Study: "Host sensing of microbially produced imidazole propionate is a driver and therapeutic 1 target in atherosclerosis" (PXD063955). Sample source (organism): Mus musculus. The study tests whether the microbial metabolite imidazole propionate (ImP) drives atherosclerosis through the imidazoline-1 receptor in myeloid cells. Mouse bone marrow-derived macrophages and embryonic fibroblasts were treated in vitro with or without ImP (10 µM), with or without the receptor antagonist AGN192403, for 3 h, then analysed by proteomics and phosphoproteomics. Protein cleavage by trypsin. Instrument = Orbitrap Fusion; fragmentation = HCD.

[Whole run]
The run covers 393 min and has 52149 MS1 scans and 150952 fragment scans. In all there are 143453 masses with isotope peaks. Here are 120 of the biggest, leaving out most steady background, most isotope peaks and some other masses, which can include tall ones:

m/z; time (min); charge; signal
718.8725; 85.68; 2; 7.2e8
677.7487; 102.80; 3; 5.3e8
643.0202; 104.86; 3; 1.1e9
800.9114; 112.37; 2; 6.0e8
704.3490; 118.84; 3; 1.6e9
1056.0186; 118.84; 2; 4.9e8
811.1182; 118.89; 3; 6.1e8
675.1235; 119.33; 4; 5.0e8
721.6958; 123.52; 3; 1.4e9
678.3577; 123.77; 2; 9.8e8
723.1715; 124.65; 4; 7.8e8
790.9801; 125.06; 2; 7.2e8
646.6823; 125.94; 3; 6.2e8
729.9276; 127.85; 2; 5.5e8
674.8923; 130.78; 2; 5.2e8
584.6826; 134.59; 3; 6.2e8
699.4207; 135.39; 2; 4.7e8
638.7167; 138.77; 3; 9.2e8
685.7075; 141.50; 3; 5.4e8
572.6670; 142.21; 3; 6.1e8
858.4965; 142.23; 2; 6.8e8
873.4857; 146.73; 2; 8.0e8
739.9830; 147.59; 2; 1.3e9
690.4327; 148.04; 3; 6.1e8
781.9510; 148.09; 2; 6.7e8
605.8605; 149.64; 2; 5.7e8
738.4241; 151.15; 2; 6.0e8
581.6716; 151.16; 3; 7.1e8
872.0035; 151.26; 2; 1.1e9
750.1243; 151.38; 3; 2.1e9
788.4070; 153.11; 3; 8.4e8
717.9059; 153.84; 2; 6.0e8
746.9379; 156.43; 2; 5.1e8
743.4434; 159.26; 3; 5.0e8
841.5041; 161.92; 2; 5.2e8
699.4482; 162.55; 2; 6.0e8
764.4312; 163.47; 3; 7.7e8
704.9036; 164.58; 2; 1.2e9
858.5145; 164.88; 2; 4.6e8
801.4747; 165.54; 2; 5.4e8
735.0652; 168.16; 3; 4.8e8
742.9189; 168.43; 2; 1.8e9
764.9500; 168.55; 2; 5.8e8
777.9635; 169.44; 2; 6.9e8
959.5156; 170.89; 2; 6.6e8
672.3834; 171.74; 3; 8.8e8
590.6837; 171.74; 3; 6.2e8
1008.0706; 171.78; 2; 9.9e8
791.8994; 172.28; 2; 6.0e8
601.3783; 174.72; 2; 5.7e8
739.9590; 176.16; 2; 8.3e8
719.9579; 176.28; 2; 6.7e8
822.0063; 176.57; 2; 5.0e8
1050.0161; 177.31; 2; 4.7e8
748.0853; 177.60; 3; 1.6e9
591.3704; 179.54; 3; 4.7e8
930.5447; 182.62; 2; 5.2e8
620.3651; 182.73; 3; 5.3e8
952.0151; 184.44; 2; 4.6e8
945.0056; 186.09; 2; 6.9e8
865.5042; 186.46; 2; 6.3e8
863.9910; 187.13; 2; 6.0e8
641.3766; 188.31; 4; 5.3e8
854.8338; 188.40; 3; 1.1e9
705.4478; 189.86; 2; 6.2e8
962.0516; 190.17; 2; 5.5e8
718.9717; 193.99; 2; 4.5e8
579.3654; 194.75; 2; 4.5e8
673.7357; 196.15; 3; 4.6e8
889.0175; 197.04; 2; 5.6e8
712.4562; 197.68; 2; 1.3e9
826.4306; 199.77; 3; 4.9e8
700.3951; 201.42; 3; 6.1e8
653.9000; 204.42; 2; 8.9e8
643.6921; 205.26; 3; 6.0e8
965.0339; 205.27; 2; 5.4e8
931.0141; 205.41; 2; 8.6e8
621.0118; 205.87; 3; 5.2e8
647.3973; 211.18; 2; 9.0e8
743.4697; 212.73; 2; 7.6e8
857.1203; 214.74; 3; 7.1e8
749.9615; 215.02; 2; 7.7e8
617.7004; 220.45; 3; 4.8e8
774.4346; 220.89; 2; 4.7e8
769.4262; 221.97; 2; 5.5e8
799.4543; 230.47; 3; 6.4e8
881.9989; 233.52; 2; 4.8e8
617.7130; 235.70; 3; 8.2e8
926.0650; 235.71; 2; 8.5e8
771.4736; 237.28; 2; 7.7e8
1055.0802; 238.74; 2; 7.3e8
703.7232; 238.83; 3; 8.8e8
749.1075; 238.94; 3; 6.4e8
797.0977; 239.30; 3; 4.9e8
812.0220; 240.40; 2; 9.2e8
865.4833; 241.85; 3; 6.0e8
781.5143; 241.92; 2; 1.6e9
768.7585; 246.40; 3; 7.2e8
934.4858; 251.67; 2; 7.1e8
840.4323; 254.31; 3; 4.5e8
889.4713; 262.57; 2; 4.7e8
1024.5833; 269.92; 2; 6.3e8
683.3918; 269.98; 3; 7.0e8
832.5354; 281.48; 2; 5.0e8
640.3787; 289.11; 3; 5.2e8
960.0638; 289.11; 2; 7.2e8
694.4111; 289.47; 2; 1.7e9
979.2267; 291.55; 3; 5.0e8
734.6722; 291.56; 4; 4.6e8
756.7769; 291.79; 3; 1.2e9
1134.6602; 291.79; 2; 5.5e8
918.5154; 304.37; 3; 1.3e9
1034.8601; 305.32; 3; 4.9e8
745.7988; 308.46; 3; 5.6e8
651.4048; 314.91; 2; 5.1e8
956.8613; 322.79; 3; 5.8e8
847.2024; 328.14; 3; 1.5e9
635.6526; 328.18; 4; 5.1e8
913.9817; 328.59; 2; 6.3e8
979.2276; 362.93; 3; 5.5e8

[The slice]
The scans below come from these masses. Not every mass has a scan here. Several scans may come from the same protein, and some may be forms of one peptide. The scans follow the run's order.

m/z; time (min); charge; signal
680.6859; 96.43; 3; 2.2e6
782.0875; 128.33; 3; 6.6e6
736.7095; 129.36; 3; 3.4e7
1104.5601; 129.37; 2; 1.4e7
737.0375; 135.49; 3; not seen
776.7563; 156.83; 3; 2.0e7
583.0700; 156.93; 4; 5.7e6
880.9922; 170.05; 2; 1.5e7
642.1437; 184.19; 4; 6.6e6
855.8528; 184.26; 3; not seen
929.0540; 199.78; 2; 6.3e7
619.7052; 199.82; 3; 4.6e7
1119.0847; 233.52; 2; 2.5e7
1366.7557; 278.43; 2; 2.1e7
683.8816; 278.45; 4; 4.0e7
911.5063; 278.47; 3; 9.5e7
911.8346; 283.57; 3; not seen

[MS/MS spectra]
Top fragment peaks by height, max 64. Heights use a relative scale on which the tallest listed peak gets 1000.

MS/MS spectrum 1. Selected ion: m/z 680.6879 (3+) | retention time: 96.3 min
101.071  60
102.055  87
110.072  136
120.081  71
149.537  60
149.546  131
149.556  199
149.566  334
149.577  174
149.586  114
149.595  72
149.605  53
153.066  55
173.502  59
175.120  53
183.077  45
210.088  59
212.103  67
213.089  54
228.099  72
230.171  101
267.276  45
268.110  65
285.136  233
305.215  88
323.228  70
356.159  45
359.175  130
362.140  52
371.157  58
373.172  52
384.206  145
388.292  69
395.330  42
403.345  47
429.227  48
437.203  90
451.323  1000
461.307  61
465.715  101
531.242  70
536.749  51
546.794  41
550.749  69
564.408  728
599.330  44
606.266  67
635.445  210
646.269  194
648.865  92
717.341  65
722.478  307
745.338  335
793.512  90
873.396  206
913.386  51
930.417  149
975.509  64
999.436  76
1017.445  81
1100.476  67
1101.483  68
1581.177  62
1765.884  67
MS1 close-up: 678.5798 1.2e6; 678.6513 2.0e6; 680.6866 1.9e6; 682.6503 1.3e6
Rank 1: FHVM[+15.9949]DVQGSTEASAIK[+304.2071] (0.99)
Source protein: Protein disulfide-isomerase A4 (Pdia4, P08003)
Ions assigned:
imm. Q	101.071
imm. E	102.055
imm. H	110.072
imm. F	120.081
b2	285.136
cleaved tag	305.215
int. VM[+15.9949]D	362.140
b6^2	373.172
b3	384.206
b7^2	437.203
y1	451.323
b8^2	465.715
b4	531.242
b10-18^2	550.749
y2	564.408
y3	635.445
b5	646.269
a6	717.341
y4	722.478
b6	745.338
y5	793.512
b7	873.396
b8-17	913.386
b8	930.417
b9-18	999.436
b9	1017.445
b10-17	1101.483

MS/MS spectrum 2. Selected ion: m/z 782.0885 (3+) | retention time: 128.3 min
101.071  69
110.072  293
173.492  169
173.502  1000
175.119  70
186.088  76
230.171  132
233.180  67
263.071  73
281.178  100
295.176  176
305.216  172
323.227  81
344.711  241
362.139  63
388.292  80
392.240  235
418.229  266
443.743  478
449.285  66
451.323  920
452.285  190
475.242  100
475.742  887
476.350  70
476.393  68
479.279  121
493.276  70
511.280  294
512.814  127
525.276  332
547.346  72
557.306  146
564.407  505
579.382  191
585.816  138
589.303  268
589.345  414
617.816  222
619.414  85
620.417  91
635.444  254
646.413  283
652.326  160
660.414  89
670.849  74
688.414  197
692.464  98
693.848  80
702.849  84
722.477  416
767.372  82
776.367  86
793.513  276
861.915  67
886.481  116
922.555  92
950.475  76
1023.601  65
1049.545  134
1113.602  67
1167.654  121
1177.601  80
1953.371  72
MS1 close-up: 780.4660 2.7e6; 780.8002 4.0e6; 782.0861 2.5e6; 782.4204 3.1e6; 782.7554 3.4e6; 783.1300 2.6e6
Relative to scan 1, the neutral mass is about 304.20 Da heavier. Recurring here: that scan's y1, y2, y3, y4 and y5. Moved by the same mass, divided by the ion's charge: scan 1's b2 to 589.345, b3 to 688.414, b5 to 950.475, b6 to 1049.545, b6^2 to 525.276.
Rank 1: [+304.2071]-FHVM[+15.9949]DVQGSTEASAIK[+304.2071] (0.99)
Source protein: Protein disulfide-isomerase A4 (Pdia4, P08003)
Ions assigned:
imm. Q	101.071
imm. H	110.072
int. QG	186.088
int. M[+15.9949]D	263.071
b2^2	295.176
cleaved tag	305.216
b3^2	344.711
int. VM[+15.9949]D	362.139
b4^2	418.229
y1	451.323
b1	452.285
b5^2	475.742
b6^2	525.276
y2	564.407
b7^2	589.303
b2	589.345
b8^2	617.816
y3	635.444
b9-18^2	652.326
a3	660.414
b3	688.414
b10-18^2	702.849
y4	722.477
b11-18^2	767.372
y5	793.513
b5-64	886.481
y6	922.555
b5	950.475
y7	1023.601
b6	1049.545
b7-64	1113.602
y9	1167.654
b7	1177.601

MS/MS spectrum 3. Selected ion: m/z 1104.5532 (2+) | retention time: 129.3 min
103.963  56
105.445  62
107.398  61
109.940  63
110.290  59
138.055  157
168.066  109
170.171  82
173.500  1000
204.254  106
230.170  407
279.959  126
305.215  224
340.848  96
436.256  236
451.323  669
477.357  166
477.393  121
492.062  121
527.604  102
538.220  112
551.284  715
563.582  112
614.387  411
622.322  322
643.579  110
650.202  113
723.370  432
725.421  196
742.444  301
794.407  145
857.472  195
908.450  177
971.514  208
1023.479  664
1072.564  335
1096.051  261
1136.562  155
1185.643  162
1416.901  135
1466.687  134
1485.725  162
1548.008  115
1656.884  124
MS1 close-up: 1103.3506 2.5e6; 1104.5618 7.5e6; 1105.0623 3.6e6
Rank 1: [+304.2071]-MDATANDITNDQYK[+304.2071] (0.90)
Source protein: Protein disulfide-isomerase A4 (Pdia4, P08003)
Ions assigned:
cleaved tag	305.215
b1	436.256
y1	451.323
b2	551.284
y2	614.387
b3	622.322
b4	723.370
y3-17	725.421
y3	742.444
b5	794.407
y4	857.472
b6	908.450
y5	971.514
b7	1023.479
y6	1072.564
p-17^2	1096.051
b8	1136.562
y7	1185.643
b11	1466.687

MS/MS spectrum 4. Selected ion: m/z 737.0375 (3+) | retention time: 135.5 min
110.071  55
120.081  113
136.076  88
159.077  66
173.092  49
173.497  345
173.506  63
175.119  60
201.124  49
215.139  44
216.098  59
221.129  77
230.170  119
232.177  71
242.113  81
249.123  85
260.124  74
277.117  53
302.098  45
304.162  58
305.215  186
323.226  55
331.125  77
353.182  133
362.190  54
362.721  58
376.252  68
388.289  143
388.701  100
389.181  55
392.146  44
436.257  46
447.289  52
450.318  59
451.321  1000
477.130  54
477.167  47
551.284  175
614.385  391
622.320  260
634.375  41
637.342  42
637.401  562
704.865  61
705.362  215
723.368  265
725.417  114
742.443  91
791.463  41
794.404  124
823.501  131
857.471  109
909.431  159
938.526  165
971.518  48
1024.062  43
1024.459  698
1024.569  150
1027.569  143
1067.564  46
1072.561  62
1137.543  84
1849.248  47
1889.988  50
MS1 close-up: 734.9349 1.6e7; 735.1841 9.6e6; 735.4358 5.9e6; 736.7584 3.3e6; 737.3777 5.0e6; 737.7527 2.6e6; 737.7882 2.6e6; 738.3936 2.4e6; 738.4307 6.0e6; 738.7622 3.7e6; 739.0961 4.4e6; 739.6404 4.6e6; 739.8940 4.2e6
Relative to scan 3, the neutral mass is about 1.00 Da heavier. Shared peaks include scan 3's b4, b5, y1, y2, y3, y4, y5 and y6. Moved by the same mass: scan 3's b6 to 909.431, b7 to 1024.459, b8 to 1137.543.
Rank 1: [+304.2071]-MDATAN[+0.9840]DITNDQYK[+304.2071] (0.99)
Source protein: Protein disulfide-isomerase A4 (Pdia4, P08003)
Ions assigned:
imm. Y	136.076
int. AT	173.092
int. IT	215.139
int. TN	216.098
int. AN[+0.9840]D	302.098
cleaved tag	305.215
int. TND	331.125
b1	436.257
y1	451.321
b2	551.284
y2	614.385
b3	622.320
b4-18	705.362
b4	723.368
y3-17	725.417
y3	742.443
b5	794.404
y4	857.471
b6	909.431
y5	971.518
b7	1024.459
y6	1072.561
b8	1137.543

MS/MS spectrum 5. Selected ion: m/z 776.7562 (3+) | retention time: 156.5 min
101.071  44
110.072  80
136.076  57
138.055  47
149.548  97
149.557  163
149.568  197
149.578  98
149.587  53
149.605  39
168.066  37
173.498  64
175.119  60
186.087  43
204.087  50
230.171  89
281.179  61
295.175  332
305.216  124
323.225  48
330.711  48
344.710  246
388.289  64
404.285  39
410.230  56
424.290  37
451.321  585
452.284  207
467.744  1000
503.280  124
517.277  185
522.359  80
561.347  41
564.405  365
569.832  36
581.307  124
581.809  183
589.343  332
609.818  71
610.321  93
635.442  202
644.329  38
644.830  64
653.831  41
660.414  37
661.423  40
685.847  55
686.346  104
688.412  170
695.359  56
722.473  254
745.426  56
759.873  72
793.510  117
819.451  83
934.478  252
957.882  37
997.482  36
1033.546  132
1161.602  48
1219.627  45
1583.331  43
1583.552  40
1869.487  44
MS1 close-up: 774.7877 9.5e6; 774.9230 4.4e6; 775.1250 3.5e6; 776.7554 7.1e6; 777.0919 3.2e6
Relative to scan 2, the neutral mass is about 16.00 Da lighter. The peaks in common include that scan's b2^2, b3, b3^2, y1, y2, y3, y4 and y5. Shifted by that mass, divided by the ion's charge: scan 2's b4^2 to 410.230, b5 to 934.478, b5^2 to 467.744, b6 to 1033.546, b6^2 to 517.277.
Rank 1: [+304.2071]-FHVMDVQGSTEASAIK[+304.2071] (0.99)
Source protein: Protein disulfide-isomerase A4 (Pdia4, P08003)
Ions assigned:
imm. Q	101.071
imm. H	110.072
int. QG	186.087
b2^2	295.175
cleaved tag	305.216
b3^2	344.710
b4^2	410.230
a1	424.290
y1	451.321
b1	452.284
b5^2	467.744
b6^2	517.277
a2	561.347
y2	564.405
b7^2	581.307
b2	589.343
b8^2	609.818
b8^2+i	610.321
y3	635.442
b9-18^2	644.329
a3	660.414
b3	688.412
y4	722.473
b11-17^2	759.873
y5	793.510
b4	819.451
b5	934.478
b6	1033.546
b7	1161.602

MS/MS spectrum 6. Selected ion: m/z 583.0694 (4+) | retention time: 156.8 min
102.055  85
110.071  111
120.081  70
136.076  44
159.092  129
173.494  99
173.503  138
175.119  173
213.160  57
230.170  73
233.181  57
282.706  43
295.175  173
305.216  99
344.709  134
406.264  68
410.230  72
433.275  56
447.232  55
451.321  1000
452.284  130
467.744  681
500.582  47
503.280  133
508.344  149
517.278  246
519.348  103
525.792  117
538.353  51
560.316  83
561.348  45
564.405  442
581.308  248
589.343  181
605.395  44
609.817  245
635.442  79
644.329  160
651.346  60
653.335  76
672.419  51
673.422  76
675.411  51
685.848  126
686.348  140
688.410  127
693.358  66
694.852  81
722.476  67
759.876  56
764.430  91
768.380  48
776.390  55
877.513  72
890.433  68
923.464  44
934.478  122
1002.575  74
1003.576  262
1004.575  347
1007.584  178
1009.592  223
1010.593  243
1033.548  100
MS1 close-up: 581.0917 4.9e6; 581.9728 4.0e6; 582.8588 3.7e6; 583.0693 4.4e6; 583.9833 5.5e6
Rank 1: [+304.2071]-FHVMDVQGSTEASAIK[+304.2071] via the M+1 peak (0.99)
Source protein: Protein disulfide-isomerase A4 (Pdia4, P08003)
Ions assigned:
imm. E	102.055
imm. H	110.071
imm. F	120.081
y2^2	282.706
b2^2	295.175
cleaved tag	305.216
b3^2	344.709
b4^2	410.230
y1	451.321
b1	452.284
b5^2	467.744
b6^2	517.278
a2	561.348
y2	564.405
b7^2	581.308
b2	589.343
b8^2	609.817
y3	635.442
b9-18^2	644.329
b9^2	653.335
b3	688.410
b10-18^2	694.852
y4	722.476
b11^2	768.380
b5	934.478
b6	1033.548

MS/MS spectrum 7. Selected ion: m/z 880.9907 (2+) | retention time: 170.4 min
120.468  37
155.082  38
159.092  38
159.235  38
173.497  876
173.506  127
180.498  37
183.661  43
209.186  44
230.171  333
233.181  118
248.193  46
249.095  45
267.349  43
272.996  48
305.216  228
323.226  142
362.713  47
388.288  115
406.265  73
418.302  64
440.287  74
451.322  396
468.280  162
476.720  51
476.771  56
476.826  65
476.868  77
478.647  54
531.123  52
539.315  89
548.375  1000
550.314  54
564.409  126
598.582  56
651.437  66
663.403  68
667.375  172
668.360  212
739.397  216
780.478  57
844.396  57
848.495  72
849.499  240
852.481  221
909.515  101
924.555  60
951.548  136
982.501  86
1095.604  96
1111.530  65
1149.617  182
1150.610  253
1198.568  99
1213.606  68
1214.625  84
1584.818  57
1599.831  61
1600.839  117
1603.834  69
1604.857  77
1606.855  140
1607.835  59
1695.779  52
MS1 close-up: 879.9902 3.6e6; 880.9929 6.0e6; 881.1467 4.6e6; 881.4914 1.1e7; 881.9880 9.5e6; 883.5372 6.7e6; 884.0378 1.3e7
Rank 1: [+304.2071]-TFDAIVM[+15.9949]DPK[+304.2071] (0.99)
Source protein: Protein disulfide-isomerase A4 (Pdia4, P08003)
Ions assigned:
cleaved tag	305.216
b1	406.265
y1	451.322
y2	548.375
y3	663.403
b3	668.360
b4	739.397
b5	852.481
y5	909.515
b6	951.548
b8-64	1149.617
b8-64+i	1150.610
b8	1213.606
Probable co-eluting peptide: [+304.2071]-YAQWEESLK[+304.2071]/2 at m/z 881.49, with b2 539.315, y2 564.409, y3 651.437, b3 667.375, y4 780.478, b5 982.501, y6 1095.604, b7 1198.568

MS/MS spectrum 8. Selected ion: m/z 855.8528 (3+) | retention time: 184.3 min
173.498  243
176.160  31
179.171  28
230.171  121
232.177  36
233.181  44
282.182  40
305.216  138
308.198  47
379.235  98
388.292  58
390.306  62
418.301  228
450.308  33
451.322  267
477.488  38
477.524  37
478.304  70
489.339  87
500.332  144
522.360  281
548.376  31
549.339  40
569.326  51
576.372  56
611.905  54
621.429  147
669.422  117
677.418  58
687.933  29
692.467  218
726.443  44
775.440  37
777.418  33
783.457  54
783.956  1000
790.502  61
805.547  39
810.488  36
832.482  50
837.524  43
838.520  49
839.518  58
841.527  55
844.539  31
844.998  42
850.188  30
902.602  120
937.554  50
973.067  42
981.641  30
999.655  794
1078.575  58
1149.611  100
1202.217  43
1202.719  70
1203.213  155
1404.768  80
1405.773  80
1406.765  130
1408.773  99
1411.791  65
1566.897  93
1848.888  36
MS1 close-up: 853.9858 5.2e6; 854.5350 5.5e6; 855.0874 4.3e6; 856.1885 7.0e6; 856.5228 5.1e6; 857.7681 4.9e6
Rank 1: [+304.2071]-IASTLK[+304.2071]DNDPPIAVAK[+304.2071] (0.99)
Source protein: Protein disulfide-isomerase A4 (Pdia4, P08003)
Ions assigned:
int. PIA	282.182
cleaved tag	305.216
int. PPI	308.198
int. PPIA	379.235
a1	390.306
b1	418.301
y1	451.322
int. PPIAV	478.304
b2	489.339
y7^2	500.332
y2	522.360
a3	548.376
int. PPIAVA	549.339
b3	576.372
b6^2	611.905
y3	621.429
b7^2	669.422
b4	677.418
y4	692.467
b8^2	726.443
b9-17^2	775.440
b9^2	783.956
b5	790.502
y5	805.547
b10^2	832.482
p-17^3	850.188
y6	902.602
b12^2	937.554
b13^2	973.067
y7	999.655
b9	1566.897

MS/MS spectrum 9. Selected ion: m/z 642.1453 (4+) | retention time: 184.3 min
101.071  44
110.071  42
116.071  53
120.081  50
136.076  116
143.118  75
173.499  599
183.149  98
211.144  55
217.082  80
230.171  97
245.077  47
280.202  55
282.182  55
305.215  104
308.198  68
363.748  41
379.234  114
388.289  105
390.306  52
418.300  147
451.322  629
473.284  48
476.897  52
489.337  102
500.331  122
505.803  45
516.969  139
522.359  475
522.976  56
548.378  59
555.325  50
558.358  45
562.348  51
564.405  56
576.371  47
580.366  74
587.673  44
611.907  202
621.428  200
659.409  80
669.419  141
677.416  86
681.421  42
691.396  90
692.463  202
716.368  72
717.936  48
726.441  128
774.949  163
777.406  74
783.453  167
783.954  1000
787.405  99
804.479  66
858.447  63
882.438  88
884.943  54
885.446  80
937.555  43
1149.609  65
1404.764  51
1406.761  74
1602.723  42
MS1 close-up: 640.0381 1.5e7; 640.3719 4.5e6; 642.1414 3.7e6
The same neutral mass as scan 8, at another charge and at about the same time. Shared peaks include that scan's b8^2, b9^2, b12^2, y1, y2, y3, y4 and y7^2.
Rank 1: [+304.2071]-IASTLK[+304.2071]DNDPPIAVAK[+304.2071] (0.99)
Source protein: Protein disulfide-isomerase A4 (Pdia4, P08003)
Ions assigned:
int. PI-28	183.149
int. PI	211.144
int. PIA	282.182
cleaved tag	305.215
int. PPI	308.198
int. PPIA	379.234
a1	390.306
b1	418.300
y1	451.322
b2	489.337
y7^2	500.331
y2	522.359
a3	548.378
b3-18	558.358
b3	576.371
b6^2	611.907
y3	621.428
b4-18	659.409
b7^2	669.419
b4	677.416
y4	692.463
b8^2	726.441
b9-18^2	774.949
int. K[+304.2071]DND	777.406
b9^2	783.954
b12^2	937.555

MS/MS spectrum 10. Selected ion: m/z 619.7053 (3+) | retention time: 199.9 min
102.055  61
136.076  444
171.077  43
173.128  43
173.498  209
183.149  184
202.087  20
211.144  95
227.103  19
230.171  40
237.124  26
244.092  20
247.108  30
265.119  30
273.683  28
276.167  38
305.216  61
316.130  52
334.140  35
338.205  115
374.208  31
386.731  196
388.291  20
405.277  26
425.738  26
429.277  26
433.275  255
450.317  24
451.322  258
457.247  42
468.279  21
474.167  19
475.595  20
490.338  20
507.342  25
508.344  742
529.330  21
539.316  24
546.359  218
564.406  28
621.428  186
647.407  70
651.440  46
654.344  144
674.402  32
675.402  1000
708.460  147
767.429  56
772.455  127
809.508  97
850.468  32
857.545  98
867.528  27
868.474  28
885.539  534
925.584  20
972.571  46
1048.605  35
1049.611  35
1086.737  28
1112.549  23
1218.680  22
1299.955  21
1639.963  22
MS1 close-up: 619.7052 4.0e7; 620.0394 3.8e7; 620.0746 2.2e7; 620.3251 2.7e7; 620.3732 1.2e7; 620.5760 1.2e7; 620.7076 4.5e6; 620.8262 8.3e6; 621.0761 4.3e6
Rank 1: [+304.2071]-QLEPIYTSLGK[+304.2071] (0.99)
Source protein: Protein disulfide-isomerase A4 (Pdia4, P08003)
Ions assigned:
imm. E	102.055
imm. Y	136.076
int. PI-28	183.149
int. PI	211.144
int. EP	227.103
int. YT-28	237.124
int. YT-18	247.108
int. YT	265.119
cleaved tag	305.216
int. PIY	374.208
a1	405.277
b1	433.275
y1	451.322
y2	508.344
b2-17	529.330
b2	546.359
y3	621.428
a3	647.407
b3	675.402
y4	708.460
b4	772.455
y5	809.508
a5	857.545
b5-18	867.528
b5	885.539
y6	972.571
b6	1048.605
b6+i	1049.611
b8-18	1218.680

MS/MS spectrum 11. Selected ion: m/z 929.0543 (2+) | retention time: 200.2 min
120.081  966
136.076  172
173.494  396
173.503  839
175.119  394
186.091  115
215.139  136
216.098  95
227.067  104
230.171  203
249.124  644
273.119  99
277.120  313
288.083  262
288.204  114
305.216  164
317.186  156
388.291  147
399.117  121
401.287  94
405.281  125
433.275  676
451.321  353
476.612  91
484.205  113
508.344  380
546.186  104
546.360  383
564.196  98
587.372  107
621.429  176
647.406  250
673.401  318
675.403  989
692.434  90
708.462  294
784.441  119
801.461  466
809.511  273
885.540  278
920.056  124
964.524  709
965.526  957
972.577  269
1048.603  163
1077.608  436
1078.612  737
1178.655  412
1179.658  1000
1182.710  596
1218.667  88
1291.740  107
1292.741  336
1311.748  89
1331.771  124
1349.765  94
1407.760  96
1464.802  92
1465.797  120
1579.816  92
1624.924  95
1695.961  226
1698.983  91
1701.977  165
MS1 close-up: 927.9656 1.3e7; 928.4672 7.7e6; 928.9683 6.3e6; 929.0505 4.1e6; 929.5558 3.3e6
The same neutral mass as scan 10, at another charge and at about the same time. Recurring here: scan 10's b5, b6, y1, y2, y3, y4, y5 and y6.
Rank 1: [+304.2071]-QLEPIYTSLGK[+304.2071] (0.99)
Source protein: Protein disulfide-isomerase A4 (Pdia4, P08003)
Ions assigned:
imm. Y	136.076
cleaved tag	305.216
a1	405.281
b1	433.275
y1	451.321
y2	508.344
b2	546.360
y3	621.429
a3	647.406
b3	675.403
y4	708.462
y5	809.511
b5	885.540
p-18^2	920.056
y6	972.577
b6	1048.603
y8	1182.710
b8-18	1218.667
y9	1311.748
b9-18	1331.771
b9	1349.765

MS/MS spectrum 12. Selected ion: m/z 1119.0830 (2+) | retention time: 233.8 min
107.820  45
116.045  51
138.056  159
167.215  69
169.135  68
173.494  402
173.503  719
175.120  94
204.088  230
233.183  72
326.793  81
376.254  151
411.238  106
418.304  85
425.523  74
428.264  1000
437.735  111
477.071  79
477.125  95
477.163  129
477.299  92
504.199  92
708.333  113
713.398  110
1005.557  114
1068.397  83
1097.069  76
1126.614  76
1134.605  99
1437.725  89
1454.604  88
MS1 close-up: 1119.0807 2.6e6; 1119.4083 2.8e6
Rank 1: no reliable match

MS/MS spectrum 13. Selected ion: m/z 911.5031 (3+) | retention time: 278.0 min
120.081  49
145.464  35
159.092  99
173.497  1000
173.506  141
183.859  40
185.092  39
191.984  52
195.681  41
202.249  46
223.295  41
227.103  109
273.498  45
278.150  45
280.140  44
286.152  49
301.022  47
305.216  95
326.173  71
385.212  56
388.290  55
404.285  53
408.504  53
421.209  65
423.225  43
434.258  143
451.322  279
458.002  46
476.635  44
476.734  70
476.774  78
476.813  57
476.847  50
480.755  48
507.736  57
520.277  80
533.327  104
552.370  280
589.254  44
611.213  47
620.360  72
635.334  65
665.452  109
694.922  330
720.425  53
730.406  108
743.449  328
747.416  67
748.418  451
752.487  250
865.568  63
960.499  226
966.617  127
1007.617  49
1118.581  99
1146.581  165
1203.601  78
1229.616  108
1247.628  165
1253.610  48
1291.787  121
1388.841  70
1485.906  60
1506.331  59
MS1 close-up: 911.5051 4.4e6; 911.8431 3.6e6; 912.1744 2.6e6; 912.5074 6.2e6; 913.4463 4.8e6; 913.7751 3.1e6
Rank 1: [+304.2071]-EVSQPDWTPPPEVTLSLTK[+304.2071] (0.99)
Source protein: Protein disulfide-isomerase A4 (Pdia4, P08003)
Ions assigned:
imm. W	159.092
int. PE	227.103
cleaved tag	305.216
int. PEV	326.173
int. PPPE	421.209
int. PPEV	423.225
b1	434.258
y1	451.322
int. PPPEV	520.277
b2	533.327
y2	552.370
b3	620.360
y3	665.452
y10^2	694.922
a4	720.425
b4-18	730.406
y11^2	743.449
b4	748.418
y4	752.487
y5	865.568
b6	960.499
y6	966.617
a7	1118.581
b7	1146.581
b8-18	1229.616
b8	1247.628
y9	1291.787
y10	1388.841

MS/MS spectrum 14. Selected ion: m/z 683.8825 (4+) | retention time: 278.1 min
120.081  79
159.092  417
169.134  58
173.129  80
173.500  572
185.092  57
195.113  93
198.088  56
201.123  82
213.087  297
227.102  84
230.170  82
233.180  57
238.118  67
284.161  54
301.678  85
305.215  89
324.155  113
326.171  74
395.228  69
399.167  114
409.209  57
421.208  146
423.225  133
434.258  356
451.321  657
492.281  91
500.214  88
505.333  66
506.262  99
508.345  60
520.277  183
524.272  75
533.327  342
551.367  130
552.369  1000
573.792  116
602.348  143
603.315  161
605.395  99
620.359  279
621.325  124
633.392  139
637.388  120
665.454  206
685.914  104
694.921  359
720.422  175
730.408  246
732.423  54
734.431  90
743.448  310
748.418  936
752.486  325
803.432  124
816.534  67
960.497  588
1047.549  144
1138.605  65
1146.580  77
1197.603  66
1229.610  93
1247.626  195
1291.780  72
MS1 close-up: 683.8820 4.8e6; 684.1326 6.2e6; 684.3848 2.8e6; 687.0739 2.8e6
Same neutral mass as scan 13, in a different charge state and at about the same time. The peaks in common include scan 13's b8, y1, y2, y3, y4, y9, y10^2 and y11^2.
Rank 1: [+304.2071]-EVSQPDWTPPPEVTLSLTK[+304.2071] (0.99)
Source protein: Protein disulfide-isomerase A4 (Pdia4, P08003)
Ions assigned:
imm. W	159.092
int. VT-28	173.129
int. PD-28	185.092
int. PP	195.113
int. VT	201.123
int. PD	213.087
int. PE	227.102
cleaved tag	305.215
int. PPE	324.155
int. PEV	326.171
int. PDW	399.167
int. PPPE	421.208
int. PPEV	423.225
b1	434.258
y1	451.321
int. PDWT	500.214
a2	505.333
int. PPPEV	520.277
int. PPEVT	524.272
b2	533.327
y2	552.369
b3-18	602.348
b3	620.359
int. PPPEVT	621.325
y9-18^2	637.388
y3	665.454
y10-18^2	685.914
y10^2	694.921
a4	720.422
b4-18	730.408
y11^2	743.448
b4	748.418
y4	752.486
b6	960.497
b7	1146.580
b8-18	1229.610
b8	1247.626
y9	1291.780

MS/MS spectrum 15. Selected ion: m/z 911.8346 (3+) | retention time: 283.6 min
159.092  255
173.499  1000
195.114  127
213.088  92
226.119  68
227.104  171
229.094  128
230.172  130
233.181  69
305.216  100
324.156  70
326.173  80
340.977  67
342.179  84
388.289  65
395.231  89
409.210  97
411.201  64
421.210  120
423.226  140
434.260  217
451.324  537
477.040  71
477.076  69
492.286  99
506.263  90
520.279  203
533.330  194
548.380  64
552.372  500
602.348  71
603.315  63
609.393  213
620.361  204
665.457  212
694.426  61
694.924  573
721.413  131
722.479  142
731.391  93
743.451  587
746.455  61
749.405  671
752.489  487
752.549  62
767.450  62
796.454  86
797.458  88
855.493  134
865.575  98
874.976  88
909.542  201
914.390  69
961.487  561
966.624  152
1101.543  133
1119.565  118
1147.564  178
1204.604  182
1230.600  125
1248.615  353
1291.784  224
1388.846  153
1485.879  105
Against scan 14, the neutral mass is about 0.98 Da heavier. Shared peaks include scan 14's b3, y1, y2, y3, y4, y9, y10^2 and y11^2. Moved by the same mass: that scan's b4 to 749.405, b6 to 961.487, b7 to 1147.564, b8 to 1248.615.
Rank 1: [+304.2071]-EVSQ[+0.9840]PDWTPPPEVTLSLTK[+304.2071] (0.99)
Source protein: Protein disulfide-isomerase A4 (Pdia4, P08003)
Ions assigned:
imm. W	159.092
int. PP	195.114
int. PD	213.088
int. Q[+0.9840]P	227.104
cleaved tag	305.216
int. PPE	324.156
int. PEV	326.173
int. PPPE	421.210
int. PPEV	423.226
b1	434.260
y1	451.324
int. PPPEV	520.279
b2	533.330
y2	552.372
b3-18	602.348
b3	620.361
y3	665.457
y10^2	694.924
a4	721.413
b4-18	731.391
y11^2	743.451
b4	749.405
y4	752.489
y5	865.575
b6	961.487
y6	966.624
a7	1119.565
b7	1147.564
b8-18	1230.600
b8	1248.615
y9	1291.784
y10	1388.846

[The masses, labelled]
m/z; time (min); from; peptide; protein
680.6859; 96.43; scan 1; FHVM[+15.9949]DVQGSTEASAIK[+304.2071]; Pdia4
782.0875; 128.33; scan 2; [+304.2071]-FHVM[+15.9949]DVQGSTEASAIK[+304.2071]; Pdia4
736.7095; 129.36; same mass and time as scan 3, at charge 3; [+304.2071]-MDATANDITNDQYK[+304.2071]; Pdia4
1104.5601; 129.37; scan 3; [+304.2071]-MDATANDITNDQYK[+304.2071]; Pdia4
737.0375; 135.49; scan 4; [+304.2071]-MDATAN[+0.9840]DITNDQYK[+304.2071]; Pdia4
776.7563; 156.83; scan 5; [+304.2071]-FHVMDVQGSTEASAIK[+304.2071]; Pdia4
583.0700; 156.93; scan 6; [+304.2071]-FHVMDVQGSTEASAIK[+304.2071] via the M+1 peak; Pdia4
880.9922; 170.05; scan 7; [+304.2071]-TFDAIVM[+15.9949]DPK[+304.2071]; Pdia4
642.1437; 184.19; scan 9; [+304.2071]-IASTLK[+304.2071]DNDPPIAVAK[+304.2071]; Pdia4
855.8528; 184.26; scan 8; [+304.2071]-IASTLK[+304.2071]DNDPPIAVAK[+304.2071]; Pdia4
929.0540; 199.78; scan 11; [+304.2071]-QLEPIYTSLGK[+304.2071]; Pdia4
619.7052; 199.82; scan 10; [+304.2071]-QLEPIYTSLGK[+304.2071]; Pdia4
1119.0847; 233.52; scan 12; unassigned; -
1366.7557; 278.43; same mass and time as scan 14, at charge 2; [+304.2071]-EVSQPDWTPPPEVTLSLTK[+304.2071]; Pdia4
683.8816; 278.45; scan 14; [+304.2071]-EVSQPDWTPPPEVTLSLTK[+304.2071]; Pdia4
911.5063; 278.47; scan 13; [+304.2071]-EVSQPDWTPPPEVTLSLTK[+304.2071]; Pdia4
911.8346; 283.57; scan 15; [+304.2071]-EVSQ[+0.9840]PDWTPPPEVTLSLTK[+304.2071]; Pdia4

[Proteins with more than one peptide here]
- Scans 1, 2, 3, 4, 5, 6, 7, 8, 9, 10, 11, 13, 14 and 15: 6 peptides of Protein disulfide-isomerase A4 (Pdia4, P08003). These scans cover residues 97-112, 159-177, 364-379, 527-536, 553-563 and 576-589 of its 638 residues.